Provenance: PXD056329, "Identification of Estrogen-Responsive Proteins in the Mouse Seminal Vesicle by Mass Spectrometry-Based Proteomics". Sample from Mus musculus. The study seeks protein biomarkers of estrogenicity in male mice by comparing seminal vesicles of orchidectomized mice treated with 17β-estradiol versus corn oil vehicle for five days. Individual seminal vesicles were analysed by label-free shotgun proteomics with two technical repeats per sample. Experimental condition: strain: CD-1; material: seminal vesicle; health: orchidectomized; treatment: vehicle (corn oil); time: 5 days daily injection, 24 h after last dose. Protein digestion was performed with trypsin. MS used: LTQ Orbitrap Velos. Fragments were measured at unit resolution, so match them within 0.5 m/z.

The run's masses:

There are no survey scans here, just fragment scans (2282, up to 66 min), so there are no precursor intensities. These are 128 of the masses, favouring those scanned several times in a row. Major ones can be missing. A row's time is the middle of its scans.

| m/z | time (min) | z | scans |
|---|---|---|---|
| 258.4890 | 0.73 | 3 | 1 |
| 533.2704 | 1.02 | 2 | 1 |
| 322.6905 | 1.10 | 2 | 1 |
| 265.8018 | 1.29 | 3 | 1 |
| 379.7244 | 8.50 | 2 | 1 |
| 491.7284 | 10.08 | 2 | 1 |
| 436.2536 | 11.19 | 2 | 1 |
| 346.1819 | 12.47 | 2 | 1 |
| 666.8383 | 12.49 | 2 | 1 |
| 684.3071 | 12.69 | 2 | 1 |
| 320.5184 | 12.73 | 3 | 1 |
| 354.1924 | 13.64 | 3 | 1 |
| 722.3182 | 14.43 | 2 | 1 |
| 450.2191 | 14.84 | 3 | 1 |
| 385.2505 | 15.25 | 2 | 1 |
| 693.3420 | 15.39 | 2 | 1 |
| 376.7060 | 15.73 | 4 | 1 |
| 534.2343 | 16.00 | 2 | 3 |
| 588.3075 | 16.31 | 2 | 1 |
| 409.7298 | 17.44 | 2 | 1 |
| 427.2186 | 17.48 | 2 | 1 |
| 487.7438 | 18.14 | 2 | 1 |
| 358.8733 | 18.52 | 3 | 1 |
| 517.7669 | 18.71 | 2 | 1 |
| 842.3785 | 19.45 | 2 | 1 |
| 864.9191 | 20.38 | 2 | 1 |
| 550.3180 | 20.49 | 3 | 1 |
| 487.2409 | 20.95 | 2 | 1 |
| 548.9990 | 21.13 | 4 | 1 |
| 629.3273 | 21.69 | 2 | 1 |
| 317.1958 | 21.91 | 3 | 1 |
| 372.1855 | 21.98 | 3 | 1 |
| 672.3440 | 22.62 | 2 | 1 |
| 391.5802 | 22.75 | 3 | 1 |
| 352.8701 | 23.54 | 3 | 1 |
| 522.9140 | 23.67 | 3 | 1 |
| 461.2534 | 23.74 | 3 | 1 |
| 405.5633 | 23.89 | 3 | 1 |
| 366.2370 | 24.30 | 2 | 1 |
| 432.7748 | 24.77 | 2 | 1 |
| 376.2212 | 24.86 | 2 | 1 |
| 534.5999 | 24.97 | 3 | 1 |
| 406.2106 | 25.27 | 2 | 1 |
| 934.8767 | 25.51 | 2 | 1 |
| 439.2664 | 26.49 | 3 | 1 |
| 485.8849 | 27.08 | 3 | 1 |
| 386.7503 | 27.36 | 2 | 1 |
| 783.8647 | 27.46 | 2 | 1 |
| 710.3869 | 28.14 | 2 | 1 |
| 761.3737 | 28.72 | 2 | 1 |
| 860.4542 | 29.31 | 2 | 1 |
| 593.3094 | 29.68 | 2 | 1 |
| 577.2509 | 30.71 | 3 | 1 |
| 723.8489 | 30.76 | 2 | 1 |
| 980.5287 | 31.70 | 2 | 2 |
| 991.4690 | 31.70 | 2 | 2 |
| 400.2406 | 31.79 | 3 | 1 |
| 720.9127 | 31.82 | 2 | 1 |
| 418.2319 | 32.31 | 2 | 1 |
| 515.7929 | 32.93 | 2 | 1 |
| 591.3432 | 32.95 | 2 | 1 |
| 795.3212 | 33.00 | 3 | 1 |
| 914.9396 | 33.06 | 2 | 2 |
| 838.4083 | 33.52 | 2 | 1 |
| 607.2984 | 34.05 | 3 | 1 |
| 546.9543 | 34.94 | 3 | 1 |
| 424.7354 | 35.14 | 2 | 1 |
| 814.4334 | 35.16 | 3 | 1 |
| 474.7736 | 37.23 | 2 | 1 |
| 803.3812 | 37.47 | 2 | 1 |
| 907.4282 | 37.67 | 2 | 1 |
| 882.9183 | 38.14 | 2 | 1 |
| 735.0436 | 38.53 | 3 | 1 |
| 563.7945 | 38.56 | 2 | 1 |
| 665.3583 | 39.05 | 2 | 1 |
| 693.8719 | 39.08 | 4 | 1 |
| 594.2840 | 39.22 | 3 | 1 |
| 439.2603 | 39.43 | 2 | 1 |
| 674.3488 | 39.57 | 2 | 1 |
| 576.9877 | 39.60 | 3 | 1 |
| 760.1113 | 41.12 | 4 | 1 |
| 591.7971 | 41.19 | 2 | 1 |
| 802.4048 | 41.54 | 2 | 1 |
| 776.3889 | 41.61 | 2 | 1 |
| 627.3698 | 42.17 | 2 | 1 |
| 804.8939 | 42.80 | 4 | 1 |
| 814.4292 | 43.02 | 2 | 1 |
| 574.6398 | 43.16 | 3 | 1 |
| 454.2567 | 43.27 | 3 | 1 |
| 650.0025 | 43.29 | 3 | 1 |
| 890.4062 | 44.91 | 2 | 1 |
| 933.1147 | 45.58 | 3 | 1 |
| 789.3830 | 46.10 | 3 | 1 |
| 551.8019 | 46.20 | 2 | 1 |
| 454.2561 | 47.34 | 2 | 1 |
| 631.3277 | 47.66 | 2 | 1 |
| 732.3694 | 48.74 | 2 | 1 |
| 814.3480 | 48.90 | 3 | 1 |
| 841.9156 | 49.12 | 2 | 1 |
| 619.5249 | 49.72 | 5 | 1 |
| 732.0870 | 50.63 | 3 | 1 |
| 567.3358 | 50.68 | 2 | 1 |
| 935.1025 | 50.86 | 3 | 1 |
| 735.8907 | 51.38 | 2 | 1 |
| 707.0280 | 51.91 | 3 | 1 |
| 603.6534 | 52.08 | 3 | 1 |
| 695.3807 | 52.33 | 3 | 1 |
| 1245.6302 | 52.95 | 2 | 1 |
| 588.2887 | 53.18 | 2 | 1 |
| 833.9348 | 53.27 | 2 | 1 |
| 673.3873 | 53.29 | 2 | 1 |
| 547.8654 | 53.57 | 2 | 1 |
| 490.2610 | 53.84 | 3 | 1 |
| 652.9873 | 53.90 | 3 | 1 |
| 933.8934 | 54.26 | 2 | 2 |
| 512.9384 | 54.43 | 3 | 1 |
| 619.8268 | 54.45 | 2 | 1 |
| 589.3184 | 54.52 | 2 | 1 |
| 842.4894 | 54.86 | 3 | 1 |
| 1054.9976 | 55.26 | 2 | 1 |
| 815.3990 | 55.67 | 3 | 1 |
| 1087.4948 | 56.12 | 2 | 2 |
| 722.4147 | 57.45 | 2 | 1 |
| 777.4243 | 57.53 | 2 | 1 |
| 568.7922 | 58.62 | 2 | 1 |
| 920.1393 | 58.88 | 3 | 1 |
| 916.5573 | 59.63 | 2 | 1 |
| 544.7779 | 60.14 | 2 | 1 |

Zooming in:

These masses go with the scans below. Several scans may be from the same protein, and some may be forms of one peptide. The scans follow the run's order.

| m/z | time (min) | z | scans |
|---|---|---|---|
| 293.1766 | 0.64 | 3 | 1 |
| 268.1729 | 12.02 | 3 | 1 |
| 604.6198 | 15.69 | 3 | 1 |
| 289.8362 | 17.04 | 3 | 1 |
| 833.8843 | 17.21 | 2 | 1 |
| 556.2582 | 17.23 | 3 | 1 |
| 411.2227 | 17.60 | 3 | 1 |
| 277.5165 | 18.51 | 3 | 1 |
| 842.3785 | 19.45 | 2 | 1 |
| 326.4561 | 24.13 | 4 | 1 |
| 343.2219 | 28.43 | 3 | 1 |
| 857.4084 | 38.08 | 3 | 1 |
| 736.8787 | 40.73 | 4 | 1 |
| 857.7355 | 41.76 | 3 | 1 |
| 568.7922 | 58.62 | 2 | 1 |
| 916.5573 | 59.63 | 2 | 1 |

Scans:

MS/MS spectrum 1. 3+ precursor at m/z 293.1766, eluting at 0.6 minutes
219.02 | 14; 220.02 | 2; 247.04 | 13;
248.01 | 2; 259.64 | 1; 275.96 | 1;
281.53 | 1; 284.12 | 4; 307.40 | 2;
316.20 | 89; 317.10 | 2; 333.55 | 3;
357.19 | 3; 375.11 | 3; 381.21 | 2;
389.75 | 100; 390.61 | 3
Sequence: VFLKNEK
How sure: 99%
Source protein: Inorganic pyrophosphatase (Ppa1, Q9D819)
Peak assignments: 389.75 = y6^2 | 316.20 = y5^2 | 219.02 = a2 | 247.04 = b2 | 357.19 = b6-H2O^2

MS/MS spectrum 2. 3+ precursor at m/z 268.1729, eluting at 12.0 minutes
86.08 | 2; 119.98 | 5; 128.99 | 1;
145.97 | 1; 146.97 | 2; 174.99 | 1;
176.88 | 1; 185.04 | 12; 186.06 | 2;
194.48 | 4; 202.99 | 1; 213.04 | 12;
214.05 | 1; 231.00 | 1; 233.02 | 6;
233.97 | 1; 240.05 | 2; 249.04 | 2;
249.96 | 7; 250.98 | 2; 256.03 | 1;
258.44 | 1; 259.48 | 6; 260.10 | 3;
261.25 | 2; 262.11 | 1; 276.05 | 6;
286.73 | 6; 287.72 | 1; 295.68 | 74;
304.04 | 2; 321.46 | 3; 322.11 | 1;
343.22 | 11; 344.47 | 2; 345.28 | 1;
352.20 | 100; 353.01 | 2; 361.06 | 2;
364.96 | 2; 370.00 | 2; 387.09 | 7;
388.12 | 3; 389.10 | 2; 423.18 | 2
Sequence: VLSDKLK
How sure: 95%
Source protein: Tropomyosin alpha-1 chain (Tpm1, P58771)
Peak assignments: 352.20 = y6^2 | 295.68 = y5^2 | 185.04 = a2 | 213.04 = b2 | 343.22 = y6-H2O^2 | 260.10 = y2

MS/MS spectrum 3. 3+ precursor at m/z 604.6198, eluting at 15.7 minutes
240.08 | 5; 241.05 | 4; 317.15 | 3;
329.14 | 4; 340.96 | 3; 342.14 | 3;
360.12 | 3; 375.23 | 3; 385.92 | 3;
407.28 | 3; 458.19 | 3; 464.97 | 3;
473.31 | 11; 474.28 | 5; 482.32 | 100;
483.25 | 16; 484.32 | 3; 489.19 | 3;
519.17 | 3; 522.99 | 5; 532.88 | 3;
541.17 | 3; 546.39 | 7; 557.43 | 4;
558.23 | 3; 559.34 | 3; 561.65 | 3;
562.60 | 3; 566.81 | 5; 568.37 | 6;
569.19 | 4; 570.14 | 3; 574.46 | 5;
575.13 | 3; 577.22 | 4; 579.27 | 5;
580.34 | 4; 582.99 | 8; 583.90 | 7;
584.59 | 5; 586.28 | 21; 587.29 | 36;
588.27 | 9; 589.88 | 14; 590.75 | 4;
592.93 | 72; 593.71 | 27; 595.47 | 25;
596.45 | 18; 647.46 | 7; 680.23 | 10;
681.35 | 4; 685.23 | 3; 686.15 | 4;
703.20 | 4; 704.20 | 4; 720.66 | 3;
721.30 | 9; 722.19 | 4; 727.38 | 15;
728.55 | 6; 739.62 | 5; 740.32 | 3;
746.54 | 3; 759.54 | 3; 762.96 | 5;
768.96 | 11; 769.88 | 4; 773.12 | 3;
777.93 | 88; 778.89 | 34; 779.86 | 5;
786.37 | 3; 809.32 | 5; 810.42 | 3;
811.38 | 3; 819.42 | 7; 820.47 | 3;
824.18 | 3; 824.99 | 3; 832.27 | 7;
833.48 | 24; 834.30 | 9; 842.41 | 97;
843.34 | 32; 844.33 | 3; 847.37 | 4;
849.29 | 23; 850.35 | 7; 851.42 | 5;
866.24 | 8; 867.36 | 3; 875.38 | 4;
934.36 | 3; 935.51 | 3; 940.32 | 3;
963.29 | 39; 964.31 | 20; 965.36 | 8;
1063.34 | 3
Sequence: KETC(+57.02)TTKPGETC(+57.02)MIR
How sure: 99%
Source protein: Prostate and testis expressed 6 (Pate6, Q9CQB8)
Peak assignments: 482.32 = y8^2 | 842.41 = y14^2 | 777.93 = y13^2 | 963.29 = y8 | 833.48 = y14-H2O^2 | 849.29 = b7 | 964.31 = y8 iso1 | 727.38 = y12^2 | 473.31 = y8-H2O^2 or b8^2 | 768.96 = y13-H2O^2 | 680.23 = y5 | 721.30 = b6 | 866.24 = y7 | 850.35 = b7 iso1 | 579.27 = y4 | 809.32 = y6 | 722.19 = b6 iso1 | 681.35 = y5 iso1 | 867.36 = y7 iso1 | 519.17 = b4

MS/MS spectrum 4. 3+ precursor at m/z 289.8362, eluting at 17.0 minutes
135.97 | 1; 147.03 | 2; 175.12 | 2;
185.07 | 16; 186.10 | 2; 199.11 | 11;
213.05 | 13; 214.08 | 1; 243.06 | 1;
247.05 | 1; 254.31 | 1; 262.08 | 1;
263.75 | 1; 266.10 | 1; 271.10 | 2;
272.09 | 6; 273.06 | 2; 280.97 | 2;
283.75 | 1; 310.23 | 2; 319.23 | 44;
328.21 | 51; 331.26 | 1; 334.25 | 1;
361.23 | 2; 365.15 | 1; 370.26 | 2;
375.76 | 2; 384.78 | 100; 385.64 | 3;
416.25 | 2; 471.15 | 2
Sequence: VLEELHK
How sure: 99%
Source protein: Tropomyosin 1, alpha (Tpm1, F8WID5)
Peak assignments: 384.78 = y6^2 | 328.21 = y5^2 | 319.23 = y5-H2O^2 | 185.07 = a2 | 213.05 = b2 | 199.11 = y3^2 | 471.15 = b4 | 361.23 = b6^2 | 375.76 = y6-H2O^2

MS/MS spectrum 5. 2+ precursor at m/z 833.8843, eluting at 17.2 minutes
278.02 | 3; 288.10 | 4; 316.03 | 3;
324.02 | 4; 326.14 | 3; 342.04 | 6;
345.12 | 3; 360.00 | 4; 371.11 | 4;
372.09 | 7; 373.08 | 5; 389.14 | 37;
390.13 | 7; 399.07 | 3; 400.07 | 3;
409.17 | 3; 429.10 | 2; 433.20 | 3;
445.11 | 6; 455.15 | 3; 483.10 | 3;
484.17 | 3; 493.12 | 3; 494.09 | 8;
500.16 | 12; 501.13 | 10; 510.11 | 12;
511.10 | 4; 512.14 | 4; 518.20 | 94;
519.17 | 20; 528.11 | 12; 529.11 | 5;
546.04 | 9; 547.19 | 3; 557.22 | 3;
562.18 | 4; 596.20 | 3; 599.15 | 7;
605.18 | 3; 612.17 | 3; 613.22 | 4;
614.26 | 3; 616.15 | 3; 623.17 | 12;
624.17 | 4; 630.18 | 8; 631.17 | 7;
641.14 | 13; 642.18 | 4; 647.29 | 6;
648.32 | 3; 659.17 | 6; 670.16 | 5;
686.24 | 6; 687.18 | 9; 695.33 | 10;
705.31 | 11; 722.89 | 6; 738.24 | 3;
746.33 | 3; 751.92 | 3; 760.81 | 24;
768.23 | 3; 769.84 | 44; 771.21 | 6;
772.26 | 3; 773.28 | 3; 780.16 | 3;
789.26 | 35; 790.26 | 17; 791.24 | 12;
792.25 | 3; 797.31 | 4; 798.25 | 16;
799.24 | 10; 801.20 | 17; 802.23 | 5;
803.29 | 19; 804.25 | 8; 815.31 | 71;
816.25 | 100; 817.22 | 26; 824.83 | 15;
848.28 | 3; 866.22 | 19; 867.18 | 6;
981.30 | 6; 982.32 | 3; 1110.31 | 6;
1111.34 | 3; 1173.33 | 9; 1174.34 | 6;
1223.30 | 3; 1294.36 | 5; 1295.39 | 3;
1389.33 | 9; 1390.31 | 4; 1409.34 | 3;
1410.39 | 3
Sequence: KEDALEDTRDSEMK
How sure: 99%
Source protein: Clusterin (Clu, Q06890)
Peak assignments: 769.84 = y13^2 | 389.14 = y3-H2O | 760.81 = b13^2 or y13-H2O^2 | 866.22 = y7 | 801.20 = b7 | 824.83 = prec-H2O^2 | 705.31 = y12^2 | 695.33 = b12^2 | 1173.33 = b10 | 494.09 = y4 | 686.24 = b6 | 1174.34 = b10 iso1 | 867.18 = y7 iso1 | 981.30 = y8 | 802.23 = b7 iso1 | 278.02 = y2 | 557.22 = b5 | 345.12 = a3 | 982.32 = y8 iso1

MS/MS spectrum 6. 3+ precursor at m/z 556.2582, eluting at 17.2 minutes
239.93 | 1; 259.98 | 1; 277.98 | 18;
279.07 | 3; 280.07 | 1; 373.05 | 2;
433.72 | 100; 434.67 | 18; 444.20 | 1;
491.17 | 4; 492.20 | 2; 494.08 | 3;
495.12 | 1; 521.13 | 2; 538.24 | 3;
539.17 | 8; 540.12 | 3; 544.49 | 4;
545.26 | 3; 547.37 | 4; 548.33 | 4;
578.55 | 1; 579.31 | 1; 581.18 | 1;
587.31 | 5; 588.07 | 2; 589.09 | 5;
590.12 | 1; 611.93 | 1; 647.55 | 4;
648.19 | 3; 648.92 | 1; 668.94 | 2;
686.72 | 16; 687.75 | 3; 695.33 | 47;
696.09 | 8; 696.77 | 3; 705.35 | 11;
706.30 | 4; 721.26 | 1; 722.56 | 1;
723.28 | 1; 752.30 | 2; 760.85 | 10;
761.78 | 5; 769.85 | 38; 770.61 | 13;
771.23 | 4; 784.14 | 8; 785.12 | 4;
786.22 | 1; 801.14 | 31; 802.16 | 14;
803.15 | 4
The same neutral mass as scan 5, in a different charge state and at about the same time. The peaks in common include that scan's b7, b12^2, y2, y4, y12^2 and y13^2.
Sequence: KEDALEDTRDSEMK
How sure: 99%
Source protein: Clusterin (Clu, Q06890)
Peak assignments: 433.72 = y7^2 | 695.33 = b12^2 | 769.85 = y13^2 | 801.14 = b7 | 277.98 = y2 | 686.72 = b12-NH3^2 or b12-H2O^2 | 802.16 = b7 iso1 | 705.35 = y12^2 | 760.85 = b13^2 or y13-H2O^2 | 539.17 = b5-H2O | 587.31 = b10^2 | 491.17 = y8^2 | 494.08 = y4 | 373.05 = b3 | 495.12 = y4 iso1

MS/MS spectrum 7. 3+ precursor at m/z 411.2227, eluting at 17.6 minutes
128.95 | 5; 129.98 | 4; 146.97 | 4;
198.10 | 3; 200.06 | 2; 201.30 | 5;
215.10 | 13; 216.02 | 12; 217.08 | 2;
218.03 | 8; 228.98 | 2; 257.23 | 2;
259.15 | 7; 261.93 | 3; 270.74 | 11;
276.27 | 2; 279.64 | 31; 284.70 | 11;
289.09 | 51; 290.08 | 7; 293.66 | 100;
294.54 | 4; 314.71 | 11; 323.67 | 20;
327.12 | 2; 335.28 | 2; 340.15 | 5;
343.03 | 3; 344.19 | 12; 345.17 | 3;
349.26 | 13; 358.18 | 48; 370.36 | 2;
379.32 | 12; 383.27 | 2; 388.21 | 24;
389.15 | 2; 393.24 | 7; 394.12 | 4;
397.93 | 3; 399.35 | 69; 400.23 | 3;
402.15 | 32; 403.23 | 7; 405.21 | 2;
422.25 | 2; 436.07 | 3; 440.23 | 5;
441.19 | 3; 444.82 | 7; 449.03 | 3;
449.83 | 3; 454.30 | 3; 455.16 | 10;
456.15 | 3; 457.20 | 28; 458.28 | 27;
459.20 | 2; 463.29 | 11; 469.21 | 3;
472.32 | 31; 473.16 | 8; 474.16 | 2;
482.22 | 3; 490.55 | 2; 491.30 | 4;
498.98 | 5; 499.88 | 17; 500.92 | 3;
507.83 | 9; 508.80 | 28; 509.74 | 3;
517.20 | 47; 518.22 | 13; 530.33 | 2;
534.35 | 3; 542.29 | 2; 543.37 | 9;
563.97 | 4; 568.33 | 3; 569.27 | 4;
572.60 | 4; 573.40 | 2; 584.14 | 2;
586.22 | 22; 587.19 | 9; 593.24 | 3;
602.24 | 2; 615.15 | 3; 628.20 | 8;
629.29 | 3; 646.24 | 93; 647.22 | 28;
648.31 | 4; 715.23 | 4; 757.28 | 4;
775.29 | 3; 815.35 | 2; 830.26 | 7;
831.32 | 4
Sequence: SKQLEEDIAAK
How sure: 99%
Source protein: Tropomyosin 1, alpha (Tpm1, F8WID5)
Peak assignments: 293.66 = b5^2 | 646.24 = y6 | 289.09 = y3 | 358.18 = b6^2 | 517.20 = y5 | 402.15 = y4 | 472.32 = b8^2 | 457.20 = b4 | 508.80 = y9^2 | 647.22 = y6 iso1 | 388.21 = y7^2 | 586.22 = b5 | 323.67 = y6^2 | 518.22 = y5 iso1 | 349.26 = b6-H2O^2 | 344.19 = b3 | 379.32 = y7-H2O^2 | 284.70 = b5-H2O^2 | 463.29 = b8-H2O^2 | 314.71 = y6-H2O^2 | 587.19 = b5 iso1 | 507.83 = b9^2 | 543.37 = b10^2 | 218.03 = y2 | 830.26 = b7 | 403.23 = y4 iso1 | 146.97 = y1 | 715.23 = b6 | 831.32 = b7 iso1 | 775.29 = y7

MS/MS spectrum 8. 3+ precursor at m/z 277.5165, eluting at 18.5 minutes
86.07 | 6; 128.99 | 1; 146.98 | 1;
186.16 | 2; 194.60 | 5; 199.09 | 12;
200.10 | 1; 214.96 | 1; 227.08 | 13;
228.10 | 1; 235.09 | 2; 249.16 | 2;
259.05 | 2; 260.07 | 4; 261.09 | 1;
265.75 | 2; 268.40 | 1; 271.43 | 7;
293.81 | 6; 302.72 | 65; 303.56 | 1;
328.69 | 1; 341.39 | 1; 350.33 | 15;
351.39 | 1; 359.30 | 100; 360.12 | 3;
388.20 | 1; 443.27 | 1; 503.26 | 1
Sequence: ILTDKLK
How sure: 99%
Source protein: a variant or close relative of Tropomyosin alpha-1 chain (Tpm1, P58771)
Peak assignments: 359.30 = y6^2 | 302.72 = y5^2 | 350.33 = y6-H2O^2 | 227.08 = b2 | 199.09 = a2 | 293.81 = y5-H2O^2 | 194.60 = y3^2 | 260.07 = y2

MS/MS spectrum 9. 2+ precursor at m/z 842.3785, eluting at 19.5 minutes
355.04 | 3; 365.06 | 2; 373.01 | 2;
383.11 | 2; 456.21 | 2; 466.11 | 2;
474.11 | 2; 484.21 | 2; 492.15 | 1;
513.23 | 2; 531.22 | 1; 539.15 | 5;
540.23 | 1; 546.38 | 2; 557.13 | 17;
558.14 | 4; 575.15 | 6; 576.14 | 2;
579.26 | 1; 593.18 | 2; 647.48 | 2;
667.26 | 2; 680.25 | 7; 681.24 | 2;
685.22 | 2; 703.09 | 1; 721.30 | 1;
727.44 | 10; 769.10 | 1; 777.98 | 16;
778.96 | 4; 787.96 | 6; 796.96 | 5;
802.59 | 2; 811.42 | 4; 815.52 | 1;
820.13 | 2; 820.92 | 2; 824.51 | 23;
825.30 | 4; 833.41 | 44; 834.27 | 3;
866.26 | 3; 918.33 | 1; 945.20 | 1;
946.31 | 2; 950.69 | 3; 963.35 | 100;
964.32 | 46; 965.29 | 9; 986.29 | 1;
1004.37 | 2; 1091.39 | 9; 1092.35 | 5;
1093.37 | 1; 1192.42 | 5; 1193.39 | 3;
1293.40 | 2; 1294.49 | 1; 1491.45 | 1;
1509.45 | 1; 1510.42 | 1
Relative to scan 3, this peptide measures about 128.10 Da lighter. The peaks in common include scan 3's y5, y7, y8, y12^2 and y13^2.
Sequence: ETC(+57.02)TTKPGETC(+57.02)MIR
How sure: 99%
Source protein: Prostate and testis expressed 6 (Pate6, Q9CQB8)
Peak assignments: 963.35 = y8 | 964.32 = y8 iso1 | 833.41 = prec-H2O^2 | 777.98 = y13^2 | 727.44 = y12^2 | 1091.39 = y9 | 680.25 = y5 | 575.15 = b5-H2O | 1092.35 = y9 iso1 | 1192.42 = y10 | 866.26 = y7 | 1193.39 = y10 iso1 | 546.38 = y9^2 | 373.01 = b3-H2O | 681.24 = y5 iso1 | 1004.37 = b9 | 576.14 = b5-H2O iso1

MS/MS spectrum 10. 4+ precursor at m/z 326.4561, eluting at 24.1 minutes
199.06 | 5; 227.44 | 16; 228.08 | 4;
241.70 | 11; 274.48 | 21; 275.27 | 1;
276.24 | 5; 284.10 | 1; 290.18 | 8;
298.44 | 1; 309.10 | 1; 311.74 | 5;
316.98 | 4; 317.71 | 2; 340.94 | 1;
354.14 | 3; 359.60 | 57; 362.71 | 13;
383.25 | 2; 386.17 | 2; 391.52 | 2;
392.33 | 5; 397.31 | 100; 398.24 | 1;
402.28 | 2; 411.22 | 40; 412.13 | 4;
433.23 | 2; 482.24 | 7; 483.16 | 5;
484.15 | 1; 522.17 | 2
Sequence: LLRVPAGLAQHK
How sure: 99%
Source protein: Decorin (Dcn, P28654)
Peak assignments: 397.31 = y11^3 | 359.60 = y10^3 | 411.22 = y8^2 or b8^2 | 274.48 = y8^3 | 362.71 = y7^2 | 241.70 = b4^2 | 482.24 = b4 | 199.06 = a2

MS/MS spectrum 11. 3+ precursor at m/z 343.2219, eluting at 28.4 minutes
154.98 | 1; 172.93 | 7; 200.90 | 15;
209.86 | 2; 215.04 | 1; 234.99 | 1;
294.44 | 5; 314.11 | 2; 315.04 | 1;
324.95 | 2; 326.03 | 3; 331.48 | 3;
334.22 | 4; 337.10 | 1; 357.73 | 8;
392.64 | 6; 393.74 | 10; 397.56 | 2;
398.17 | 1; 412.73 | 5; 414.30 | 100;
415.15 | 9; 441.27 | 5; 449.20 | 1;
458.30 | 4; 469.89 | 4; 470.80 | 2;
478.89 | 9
Sequence: AEILNLVKK
How sure: 95%
Source protein: Collagen, type VI, alpha 3 (Col6a3, J3QQ16)
Peak assignments: 414.30 = y7^2 | 200.90 = b2 | 478.89 = y8^2 | 357.73 = y6^2 | 441.27 = b8^2

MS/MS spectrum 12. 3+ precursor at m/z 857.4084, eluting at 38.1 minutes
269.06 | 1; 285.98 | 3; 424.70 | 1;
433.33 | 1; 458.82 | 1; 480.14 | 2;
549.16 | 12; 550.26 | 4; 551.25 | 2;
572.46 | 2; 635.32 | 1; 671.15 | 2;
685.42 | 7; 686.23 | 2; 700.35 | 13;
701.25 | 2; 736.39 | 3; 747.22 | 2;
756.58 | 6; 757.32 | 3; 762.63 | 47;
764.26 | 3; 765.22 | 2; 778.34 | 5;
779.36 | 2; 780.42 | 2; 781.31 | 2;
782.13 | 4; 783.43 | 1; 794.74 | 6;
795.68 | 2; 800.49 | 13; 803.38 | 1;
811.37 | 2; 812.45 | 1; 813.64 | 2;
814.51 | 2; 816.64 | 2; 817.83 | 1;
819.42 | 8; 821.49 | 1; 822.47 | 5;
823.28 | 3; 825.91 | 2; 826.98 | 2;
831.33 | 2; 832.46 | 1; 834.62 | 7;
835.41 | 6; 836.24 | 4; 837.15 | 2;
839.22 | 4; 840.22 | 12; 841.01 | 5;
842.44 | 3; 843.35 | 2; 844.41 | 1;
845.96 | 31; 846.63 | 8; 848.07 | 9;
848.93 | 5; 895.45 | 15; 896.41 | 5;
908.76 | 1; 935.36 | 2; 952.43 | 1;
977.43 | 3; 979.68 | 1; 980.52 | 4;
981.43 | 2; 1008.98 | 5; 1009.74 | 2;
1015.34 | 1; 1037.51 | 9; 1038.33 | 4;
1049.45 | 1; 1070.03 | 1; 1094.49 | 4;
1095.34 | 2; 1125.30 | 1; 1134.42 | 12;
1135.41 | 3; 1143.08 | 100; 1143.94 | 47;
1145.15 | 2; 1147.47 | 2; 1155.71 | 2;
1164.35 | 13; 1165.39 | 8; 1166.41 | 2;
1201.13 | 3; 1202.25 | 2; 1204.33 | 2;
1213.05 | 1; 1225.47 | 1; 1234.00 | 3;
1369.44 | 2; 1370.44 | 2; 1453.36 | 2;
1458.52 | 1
Sequence: NGNPNGGGLPHWPEYDQKEGYLK
How sure: 99%
Source protein: Carboxylesterase 1D (Ces1d, Q8VCT4)
Peak assignments: 1143.08 = y20^2 | 762.63 = y20^3 | 895.45 = y14^2 | 800.49 = y21^3 | 1134.42 = y20-H2O^2 or y20-NH3^2 | 685.42 = y11^2 | 778.34 = y12^2 | 1008.98 = y17^2 | 1094.49 = y19^2 | 764.26 = b9-NH3 | 285.98 = b3 | 781.31 = b9 | 765.22 = b9-NH3 iso1

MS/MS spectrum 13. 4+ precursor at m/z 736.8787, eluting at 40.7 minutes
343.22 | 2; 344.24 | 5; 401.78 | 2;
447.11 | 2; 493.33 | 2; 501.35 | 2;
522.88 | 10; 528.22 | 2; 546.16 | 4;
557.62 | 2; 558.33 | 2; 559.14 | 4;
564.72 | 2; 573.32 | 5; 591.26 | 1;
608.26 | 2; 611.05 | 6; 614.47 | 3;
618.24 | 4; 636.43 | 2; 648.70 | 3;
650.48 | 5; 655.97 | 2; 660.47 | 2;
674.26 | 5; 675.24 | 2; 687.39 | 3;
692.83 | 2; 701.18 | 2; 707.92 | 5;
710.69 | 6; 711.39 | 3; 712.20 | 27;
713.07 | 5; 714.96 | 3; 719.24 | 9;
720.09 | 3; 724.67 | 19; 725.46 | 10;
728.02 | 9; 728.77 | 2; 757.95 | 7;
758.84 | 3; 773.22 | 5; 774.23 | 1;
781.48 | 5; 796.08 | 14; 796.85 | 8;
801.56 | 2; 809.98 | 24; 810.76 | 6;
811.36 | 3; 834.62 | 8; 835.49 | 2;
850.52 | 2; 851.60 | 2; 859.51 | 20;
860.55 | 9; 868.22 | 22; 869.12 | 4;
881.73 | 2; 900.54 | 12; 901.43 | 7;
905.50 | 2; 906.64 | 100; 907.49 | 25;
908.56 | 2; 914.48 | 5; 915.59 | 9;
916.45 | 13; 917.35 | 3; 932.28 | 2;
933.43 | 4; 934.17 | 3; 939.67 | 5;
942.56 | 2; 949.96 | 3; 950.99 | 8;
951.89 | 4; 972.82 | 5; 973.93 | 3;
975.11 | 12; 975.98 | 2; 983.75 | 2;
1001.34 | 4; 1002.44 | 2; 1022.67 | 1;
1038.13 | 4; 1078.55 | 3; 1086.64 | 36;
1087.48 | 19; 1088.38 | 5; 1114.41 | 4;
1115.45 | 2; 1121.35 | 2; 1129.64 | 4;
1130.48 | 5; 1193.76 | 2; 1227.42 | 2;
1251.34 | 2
Sequence: DEVSGAQVNSSLMPQDAVNSNLRKSGLK
How sure: 90%
Source protein: Uncharacterized protein C2orf42 homolog (Q8R3C1)
Peak assignments: 868.22 = y25^3 | 796.08 = y22^3 | 900.54 = b9 | 915.59 = y8 | 901.43 = b9 iso1 | 344.24 = b3 | 559.14 = b6 | 687.39 = b7 | 801.56 = y7

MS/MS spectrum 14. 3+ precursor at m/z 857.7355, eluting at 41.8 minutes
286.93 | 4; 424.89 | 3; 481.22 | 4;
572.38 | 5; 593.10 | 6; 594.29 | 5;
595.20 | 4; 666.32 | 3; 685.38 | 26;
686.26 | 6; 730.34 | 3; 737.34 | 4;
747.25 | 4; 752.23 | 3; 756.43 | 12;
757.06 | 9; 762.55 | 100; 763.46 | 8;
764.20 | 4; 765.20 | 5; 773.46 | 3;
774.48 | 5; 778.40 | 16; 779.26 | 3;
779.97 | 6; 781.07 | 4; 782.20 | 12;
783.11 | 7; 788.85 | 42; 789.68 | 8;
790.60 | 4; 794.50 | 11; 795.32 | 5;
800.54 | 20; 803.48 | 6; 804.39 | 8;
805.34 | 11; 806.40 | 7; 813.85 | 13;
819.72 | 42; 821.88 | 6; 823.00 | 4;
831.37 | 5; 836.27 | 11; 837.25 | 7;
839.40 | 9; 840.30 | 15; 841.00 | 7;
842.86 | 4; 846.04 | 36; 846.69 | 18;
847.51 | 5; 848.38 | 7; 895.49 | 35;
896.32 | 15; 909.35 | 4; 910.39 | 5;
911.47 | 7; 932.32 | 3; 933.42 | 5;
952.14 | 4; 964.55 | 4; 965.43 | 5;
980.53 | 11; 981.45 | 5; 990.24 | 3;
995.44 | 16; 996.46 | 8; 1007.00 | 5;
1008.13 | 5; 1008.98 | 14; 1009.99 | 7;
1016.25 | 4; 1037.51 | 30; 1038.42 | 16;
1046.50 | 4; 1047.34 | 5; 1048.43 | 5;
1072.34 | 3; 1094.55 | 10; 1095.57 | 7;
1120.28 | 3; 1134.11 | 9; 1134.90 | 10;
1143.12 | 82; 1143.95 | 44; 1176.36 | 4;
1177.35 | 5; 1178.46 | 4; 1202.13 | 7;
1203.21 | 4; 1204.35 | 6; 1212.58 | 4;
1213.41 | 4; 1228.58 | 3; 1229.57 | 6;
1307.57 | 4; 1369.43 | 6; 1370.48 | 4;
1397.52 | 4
Against scan 12, the neutral mass is about 0.98 Da heavier. Recurring here: that scan's y11^2, y12^2, y14^2, y17^2, y19^2, y20^2, y20^3 and y21^3.
Sequence: N(+0.98)GNPNGGGLPHWPEYDQKEGYLK
How sure: 90%
Competing matches: NGN(+0.98)PNGGGLPHWPEYDQKEGYLK 5%
Too few site-determining ions to place the modification firmly.
Source protein: Carboxylesterase 1D (Ces1d, Q8VCT4)
Peak assignments (top candidate): 762.55 = y20^3 | 1143.12 = y20^2 | 819.72 = y22^3 | 895.49 = y14^2 | 1037.51 = y18^2 or b19-H2O^2 | 685.38 = y11^2 | 800.54 = y21^3 | 846.69 = y13^2 | 778.40 = y12^2 | 1008.98 = y17^2 | 782.20 = b9 | 980.53 = y8 or y16^2 | 1094.55 = y19^2 | 1134.11 = y20-H2O^2 | 783.11 = b9 iso1 | 737.34 = y6 | 952.14 = y15^2 | 286.93 = b3 | 1046.50 = b19^2 | 1228.58 = y22^2

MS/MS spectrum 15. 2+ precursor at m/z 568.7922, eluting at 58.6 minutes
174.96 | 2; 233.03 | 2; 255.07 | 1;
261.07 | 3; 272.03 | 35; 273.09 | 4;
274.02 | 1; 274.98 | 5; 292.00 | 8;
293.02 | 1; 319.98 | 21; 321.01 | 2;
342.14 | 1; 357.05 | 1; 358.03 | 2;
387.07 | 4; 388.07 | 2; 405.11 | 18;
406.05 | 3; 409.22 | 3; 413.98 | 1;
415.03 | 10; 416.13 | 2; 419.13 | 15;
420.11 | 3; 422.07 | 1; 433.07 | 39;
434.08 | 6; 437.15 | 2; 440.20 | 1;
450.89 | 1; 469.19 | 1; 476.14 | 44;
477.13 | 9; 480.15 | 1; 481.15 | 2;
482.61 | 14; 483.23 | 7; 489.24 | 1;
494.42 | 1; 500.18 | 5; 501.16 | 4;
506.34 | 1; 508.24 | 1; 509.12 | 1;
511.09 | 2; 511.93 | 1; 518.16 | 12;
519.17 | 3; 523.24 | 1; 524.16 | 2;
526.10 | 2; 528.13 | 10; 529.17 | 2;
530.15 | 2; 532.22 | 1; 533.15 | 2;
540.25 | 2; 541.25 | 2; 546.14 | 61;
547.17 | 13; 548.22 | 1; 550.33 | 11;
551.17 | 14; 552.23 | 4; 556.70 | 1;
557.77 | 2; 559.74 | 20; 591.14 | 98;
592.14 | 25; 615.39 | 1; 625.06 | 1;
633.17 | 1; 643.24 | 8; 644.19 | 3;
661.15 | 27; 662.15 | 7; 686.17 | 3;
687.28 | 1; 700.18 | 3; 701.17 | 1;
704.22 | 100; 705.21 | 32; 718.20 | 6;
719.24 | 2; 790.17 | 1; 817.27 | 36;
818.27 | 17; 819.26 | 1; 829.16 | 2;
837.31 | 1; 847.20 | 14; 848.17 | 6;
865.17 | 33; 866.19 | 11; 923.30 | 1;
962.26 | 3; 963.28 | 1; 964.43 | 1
Sequence: WFVLDAETR
How sure: 65%
Source protein: Echinoderm microtubule-associated protein-like 4 (Eml4, Q3UMY5), if the peptide is right
Peak assignments: 704.22 = y6 | 591.14 = y5 | 546.14 = b4 | 476.14 = y4 | 433.07 = b3 | 705.21 = y6 iso1 | 661.15 = b5 | 592.14 = y5 iso1 | 559.74 = prec-H2O^2 | 405.11 = y3 or a3 | 547.17 = b4 iso1 | 518.16 = a4 | 415.03 = b3-H2O | 528.13 = b4-H2O | 477.13 = y4 iso1 | 643.24 = b5-H2O | 662.15 = b5 iso1 | 434.08 = b3 iso1 | 387.07 = y3-H2O | 686.17 = y6-H2O | 962.26 = b8 | 174.96 = y1 | 416.13 = b3-H2O iso1 | 687.28 = y6-H2O iso1 | 963.28 = b8 iso1

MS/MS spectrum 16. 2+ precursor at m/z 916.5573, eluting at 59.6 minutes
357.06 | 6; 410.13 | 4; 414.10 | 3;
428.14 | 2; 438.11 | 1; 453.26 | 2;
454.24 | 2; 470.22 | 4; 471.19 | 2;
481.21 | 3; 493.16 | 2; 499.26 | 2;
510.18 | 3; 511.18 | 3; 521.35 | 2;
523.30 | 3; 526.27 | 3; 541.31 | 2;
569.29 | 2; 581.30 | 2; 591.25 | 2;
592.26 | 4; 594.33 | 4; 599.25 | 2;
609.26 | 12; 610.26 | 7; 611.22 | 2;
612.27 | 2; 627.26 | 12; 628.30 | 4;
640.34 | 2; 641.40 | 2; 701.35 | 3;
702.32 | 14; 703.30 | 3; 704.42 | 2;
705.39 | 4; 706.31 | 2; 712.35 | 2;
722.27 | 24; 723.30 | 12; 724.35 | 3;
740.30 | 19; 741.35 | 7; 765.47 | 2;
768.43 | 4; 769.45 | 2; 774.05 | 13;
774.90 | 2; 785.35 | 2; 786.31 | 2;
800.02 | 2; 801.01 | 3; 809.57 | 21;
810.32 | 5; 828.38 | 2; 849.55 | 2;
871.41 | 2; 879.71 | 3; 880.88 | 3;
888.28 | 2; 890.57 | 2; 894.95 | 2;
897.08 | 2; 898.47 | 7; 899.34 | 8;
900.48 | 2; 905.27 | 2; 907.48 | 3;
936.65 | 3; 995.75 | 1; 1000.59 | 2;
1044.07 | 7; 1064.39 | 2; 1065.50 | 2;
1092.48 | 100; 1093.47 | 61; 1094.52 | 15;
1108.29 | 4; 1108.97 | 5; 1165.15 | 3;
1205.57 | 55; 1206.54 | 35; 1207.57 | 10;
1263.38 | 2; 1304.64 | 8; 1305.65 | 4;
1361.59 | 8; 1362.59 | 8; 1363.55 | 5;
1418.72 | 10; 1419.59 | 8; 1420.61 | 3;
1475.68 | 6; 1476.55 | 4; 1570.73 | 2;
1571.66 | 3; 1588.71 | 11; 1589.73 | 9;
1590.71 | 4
Sequence: MDALRLPRRPGVLLPK
How sure: 99%
Source protein: Cysteine and tyrosine-rich protein 1 (Cyyr1, Q8VIH7)
Peak assignments: 1092.48 = b9-NH3 | 1093.47 = b9-NH3 iso1 | 609.26 = y6-NH3 | 1588.71 = b14 | 1589.73 = b14 iso1 | 1362.59 = b12 | 1475.68 = b13 | 357.06 = y3 | 1363.55 = b12 iso1 | 1476.55 = b13 iso1 | 470.22 = y4 | 705.39 = y7-H2O | 701.35 = y12^2 | 907.48 = prec-H2O^2

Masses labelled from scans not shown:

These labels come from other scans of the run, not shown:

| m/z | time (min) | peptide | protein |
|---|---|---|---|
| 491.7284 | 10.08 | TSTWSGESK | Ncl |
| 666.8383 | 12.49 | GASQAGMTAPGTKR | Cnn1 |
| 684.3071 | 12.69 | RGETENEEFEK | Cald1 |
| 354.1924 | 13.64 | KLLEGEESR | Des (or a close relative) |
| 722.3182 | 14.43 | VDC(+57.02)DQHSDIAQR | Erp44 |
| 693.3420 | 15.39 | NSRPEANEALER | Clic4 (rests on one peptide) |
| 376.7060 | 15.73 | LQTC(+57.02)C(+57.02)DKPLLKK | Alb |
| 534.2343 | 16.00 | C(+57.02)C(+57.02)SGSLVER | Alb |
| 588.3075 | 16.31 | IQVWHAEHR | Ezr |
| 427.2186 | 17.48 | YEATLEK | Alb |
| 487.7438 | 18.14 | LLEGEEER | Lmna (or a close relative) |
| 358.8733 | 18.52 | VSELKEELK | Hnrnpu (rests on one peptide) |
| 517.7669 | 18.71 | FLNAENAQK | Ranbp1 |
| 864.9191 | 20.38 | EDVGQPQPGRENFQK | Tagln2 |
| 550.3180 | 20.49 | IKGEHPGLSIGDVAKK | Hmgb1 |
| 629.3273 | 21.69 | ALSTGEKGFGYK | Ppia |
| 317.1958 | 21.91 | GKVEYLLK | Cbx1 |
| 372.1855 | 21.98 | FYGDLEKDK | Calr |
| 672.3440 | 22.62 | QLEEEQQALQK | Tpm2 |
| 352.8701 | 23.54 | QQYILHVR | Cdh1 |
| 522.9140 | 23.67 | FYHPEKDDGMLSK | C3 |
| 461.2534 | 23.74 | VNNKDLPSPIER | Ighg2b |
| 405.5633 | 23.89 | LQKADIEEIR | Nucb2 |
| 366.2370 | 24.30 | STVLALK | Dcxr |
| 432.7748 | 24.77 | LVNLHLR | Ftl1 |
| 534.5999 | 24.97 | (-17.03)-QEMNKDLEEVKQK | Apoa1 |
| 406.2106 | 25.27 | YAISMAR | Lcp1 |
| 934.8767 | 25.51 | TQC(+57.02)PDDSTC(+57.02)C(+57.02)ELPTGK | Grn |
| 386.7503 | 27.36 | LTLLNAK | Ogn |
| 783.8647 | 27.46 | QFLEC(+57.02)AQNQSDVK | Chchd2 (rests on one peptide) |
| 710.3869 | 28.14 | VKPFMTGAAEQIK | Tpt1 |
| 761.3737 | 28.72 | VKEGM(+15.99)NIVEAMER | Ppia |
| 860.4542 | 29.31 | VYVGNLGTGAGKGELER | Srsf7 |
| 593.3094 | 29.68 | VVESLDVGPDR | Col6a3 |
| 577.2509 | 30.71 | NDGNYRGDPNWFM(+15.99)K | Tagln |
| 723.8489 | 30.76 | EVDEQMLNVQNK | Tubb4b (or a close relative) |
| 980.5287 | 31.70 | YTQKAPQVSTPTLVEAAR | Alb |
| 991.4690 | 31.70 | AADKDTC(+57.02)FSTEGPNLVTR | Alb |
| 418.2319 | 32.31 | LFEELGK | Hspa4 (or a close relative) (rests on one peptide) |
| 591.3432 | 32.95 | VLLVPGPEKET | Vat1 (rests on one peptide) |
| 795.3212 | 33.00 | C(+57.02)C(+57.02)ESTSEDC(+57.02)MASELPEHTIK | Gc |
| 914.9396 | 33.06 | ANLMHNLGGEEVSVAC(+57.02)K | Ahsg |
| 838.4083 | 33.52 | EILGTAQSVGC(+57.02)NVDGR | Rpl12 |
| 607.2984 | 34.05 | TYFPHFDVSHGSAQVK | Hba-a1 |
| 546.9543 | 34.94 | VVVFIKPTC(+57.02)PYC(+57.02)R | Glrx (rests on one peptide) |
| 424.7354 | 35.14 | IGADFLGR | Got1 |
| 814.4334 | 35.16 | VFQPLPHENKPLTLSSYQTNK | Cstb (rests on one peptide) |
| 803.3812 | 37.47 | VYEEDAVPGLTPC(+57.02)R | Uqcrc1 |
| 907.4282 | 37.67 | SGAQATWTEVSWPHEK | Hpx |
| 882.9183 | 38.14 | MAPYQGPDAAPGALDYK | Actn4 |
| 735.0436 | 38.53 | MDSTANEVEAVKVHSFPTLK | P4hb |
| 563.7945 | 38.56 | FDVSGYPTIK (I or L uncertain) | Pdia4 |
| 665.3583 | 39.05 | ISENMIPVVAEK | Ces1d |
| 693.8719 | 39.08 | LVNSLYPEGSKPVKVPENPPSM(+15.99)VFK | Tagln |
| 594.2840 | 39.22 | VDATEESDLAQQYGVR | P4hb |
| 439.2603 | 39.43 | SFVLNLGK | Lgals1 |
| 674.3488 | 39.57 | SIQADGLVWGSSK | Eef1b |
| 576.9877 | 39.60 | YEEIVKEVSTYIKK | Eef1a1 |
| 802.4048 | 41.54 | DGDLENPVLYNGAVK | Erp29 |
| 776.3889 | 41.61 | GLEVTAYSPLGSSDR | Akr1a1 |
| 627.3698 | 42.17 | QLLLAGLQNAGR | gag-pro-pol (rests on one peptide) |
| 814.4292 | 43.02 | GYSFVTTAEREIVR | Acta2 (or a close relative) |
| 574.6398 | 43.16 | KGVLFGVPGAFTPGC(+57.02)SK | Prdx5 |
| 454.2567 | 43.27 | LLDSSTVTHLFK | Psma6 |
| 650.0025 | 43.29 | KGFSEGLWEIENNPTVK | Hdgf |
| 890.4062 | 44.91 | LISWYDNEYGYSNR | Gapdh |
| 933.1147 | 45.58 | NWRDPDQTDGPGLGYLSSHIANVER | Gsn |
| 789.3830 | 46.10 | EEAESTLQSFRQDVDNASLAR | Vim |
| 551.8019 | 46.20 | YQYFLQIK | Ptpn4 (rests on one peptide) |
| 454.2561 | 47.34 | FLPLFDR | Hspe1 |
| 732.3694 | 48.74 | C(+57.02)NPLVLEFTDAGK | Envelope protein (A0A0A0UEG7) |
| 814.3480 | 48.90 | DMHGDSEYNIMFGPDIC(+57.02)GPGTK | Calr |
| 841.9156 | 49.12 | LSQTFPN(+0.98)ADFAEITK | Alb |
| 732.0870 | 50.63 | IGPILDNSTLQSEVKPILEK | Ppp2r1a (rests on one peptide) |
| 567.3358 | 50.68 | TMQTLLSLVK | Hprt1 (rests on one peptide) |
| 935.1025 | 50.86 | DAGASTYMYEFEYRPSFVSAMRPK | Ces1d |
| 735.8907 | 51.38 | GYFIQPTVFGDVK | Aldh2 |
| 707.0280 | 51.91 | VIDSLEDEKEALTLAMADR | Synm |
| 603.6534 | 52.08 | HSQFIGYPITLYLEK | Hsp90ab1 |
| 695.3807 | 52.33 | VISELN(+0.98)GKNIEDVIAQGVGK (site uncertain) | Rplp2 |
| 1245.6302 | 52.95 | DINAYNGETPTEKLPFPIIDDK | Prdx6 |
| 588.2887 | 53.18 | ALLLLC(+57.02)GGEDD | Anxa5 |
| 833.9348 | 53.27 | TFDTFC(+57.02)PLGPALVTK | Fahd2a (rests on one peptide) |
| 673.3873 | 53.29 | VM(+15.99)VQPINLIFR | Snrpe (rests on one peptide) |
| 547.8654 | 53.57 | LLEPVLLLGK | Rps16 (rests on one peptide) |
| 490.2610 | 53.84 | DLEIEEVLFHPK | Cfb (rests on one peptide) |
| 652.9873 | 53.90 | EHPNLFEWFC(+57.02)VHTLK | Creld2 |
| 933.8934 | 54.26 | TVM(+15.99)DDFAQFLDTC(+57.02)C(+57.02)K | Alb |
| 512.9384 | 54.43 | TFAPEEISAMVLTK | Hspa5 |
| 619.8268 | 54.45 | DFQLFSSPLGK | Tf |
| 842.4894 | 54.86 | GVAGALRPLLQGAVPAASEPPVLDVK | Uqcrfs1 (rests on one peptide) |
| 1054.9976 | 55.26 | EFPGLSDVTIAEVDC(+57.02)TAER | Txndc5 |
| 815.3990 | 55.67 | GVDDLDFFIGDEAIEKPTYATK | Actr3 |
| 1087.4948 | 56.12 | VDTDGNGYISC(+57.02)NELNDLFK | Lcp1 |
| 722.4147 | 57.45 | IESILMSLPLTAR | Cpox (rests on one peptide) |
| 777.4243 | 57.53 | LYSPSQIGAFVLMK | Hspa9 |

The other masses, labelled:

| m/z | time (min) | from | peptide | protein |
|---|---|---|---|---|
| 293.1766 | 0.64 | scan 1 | VFLKNEK | Ppa1 |
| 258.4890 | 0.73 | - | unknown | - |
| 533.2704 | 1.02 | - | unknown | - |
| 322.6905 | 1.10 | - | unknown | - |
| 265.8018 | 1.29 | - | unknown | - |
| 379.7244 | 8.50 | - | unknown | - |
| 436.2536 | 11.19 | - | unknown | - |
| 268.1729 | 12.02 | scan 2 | VLSDKLK | Tpm1 |
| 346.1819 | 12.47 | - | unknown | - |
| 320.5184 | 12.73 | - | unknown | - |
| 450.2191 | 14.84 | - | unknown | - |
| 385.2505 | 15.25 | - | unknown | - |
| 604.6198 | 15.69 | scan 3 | KETC(+57.02)TTKPGETC(+57.02)MIR | Pate6 |
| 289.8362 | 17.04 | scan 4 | VLEELHK | Tpm1 |
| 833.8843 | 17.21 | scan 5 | KEDALEDTRDSEMK | Clu |
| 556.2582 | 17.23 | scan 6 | KEDALEDTRDSEMK | Clu |
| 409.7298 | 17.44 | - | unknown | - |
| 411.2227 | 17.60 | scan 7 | SKQLEEDIAAK | Tpm1 |
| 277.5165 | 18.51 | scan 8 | ILTDKLK | a variant or close relative of Tpm1 |
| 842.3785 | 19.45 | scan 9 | ETC(+57.02)TTKPGETC(+57.02)MIR | Pate6 |
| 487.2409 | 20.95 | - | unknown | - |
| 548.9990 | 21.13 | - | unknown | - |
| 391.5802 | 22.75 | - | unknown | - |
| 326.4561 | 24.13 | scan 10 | LLRVPAGLAQHK | Dcn |
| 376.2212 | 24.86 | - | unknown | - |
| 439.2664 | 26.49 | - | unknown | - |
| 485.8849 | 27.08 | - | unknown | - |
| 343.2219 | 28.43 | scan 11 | AEILNLVKK | Col6a3 |
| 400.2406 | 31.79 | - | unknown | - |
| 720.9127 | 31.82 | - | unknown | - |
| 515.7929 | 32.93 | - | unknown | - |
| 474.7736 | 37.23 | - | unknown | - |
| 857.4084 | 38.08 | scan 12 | NGNPNGGGLPHWPEYDQKEGYLK | Ces1d |
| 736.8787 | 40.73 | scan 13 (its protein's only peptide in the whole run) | DEVSGAQVNSSLMPQDAVNSNLRKSGLK | Uncharacterized protein C2orf42 homolog (Q8R3C1) (rests on one peptide) |
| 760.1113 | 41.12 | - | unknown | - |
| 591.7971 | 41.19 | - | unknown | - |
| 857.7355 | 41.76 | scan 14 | N(+0.98)GNPNGGGLPHWPEYDQKEGYLK (site uncertain) | Ces1d |
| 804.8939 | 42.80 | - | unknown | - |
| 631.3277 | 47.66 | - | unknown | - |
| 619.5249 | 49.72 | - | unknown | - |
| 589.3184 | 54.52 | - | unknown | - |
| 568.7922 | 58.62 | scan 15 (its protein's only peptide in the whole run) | WFVLDAETR (uncertain) | Eml4, if the peptide is right (rests on one peptide) |
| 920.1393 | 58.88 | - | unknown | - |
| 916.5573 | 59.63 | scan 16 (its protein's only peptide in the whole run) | MDALRLPRRPGVLLPK | Cyyr1 (rests on one peptide) |
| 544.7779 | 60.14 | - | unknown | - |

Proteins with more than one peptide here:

- Scans 2 and 8: 2 peptides of Tropomyosin alpha-1 chain (Tpm1, P58771) or of its close relatives.
- Scans 3 and 9: 2 peptides of Prostate and testis expressed 6 (Pate6, Q9CQB8). These scans cover residues 37-51 of its 106 residues.
- Scans 4 and 7: 2 peptides of Tropomyosin 1, alpha (Tpm1, F8WID5). These scans cover residues 36-46 and 60-66 of its 326 residues.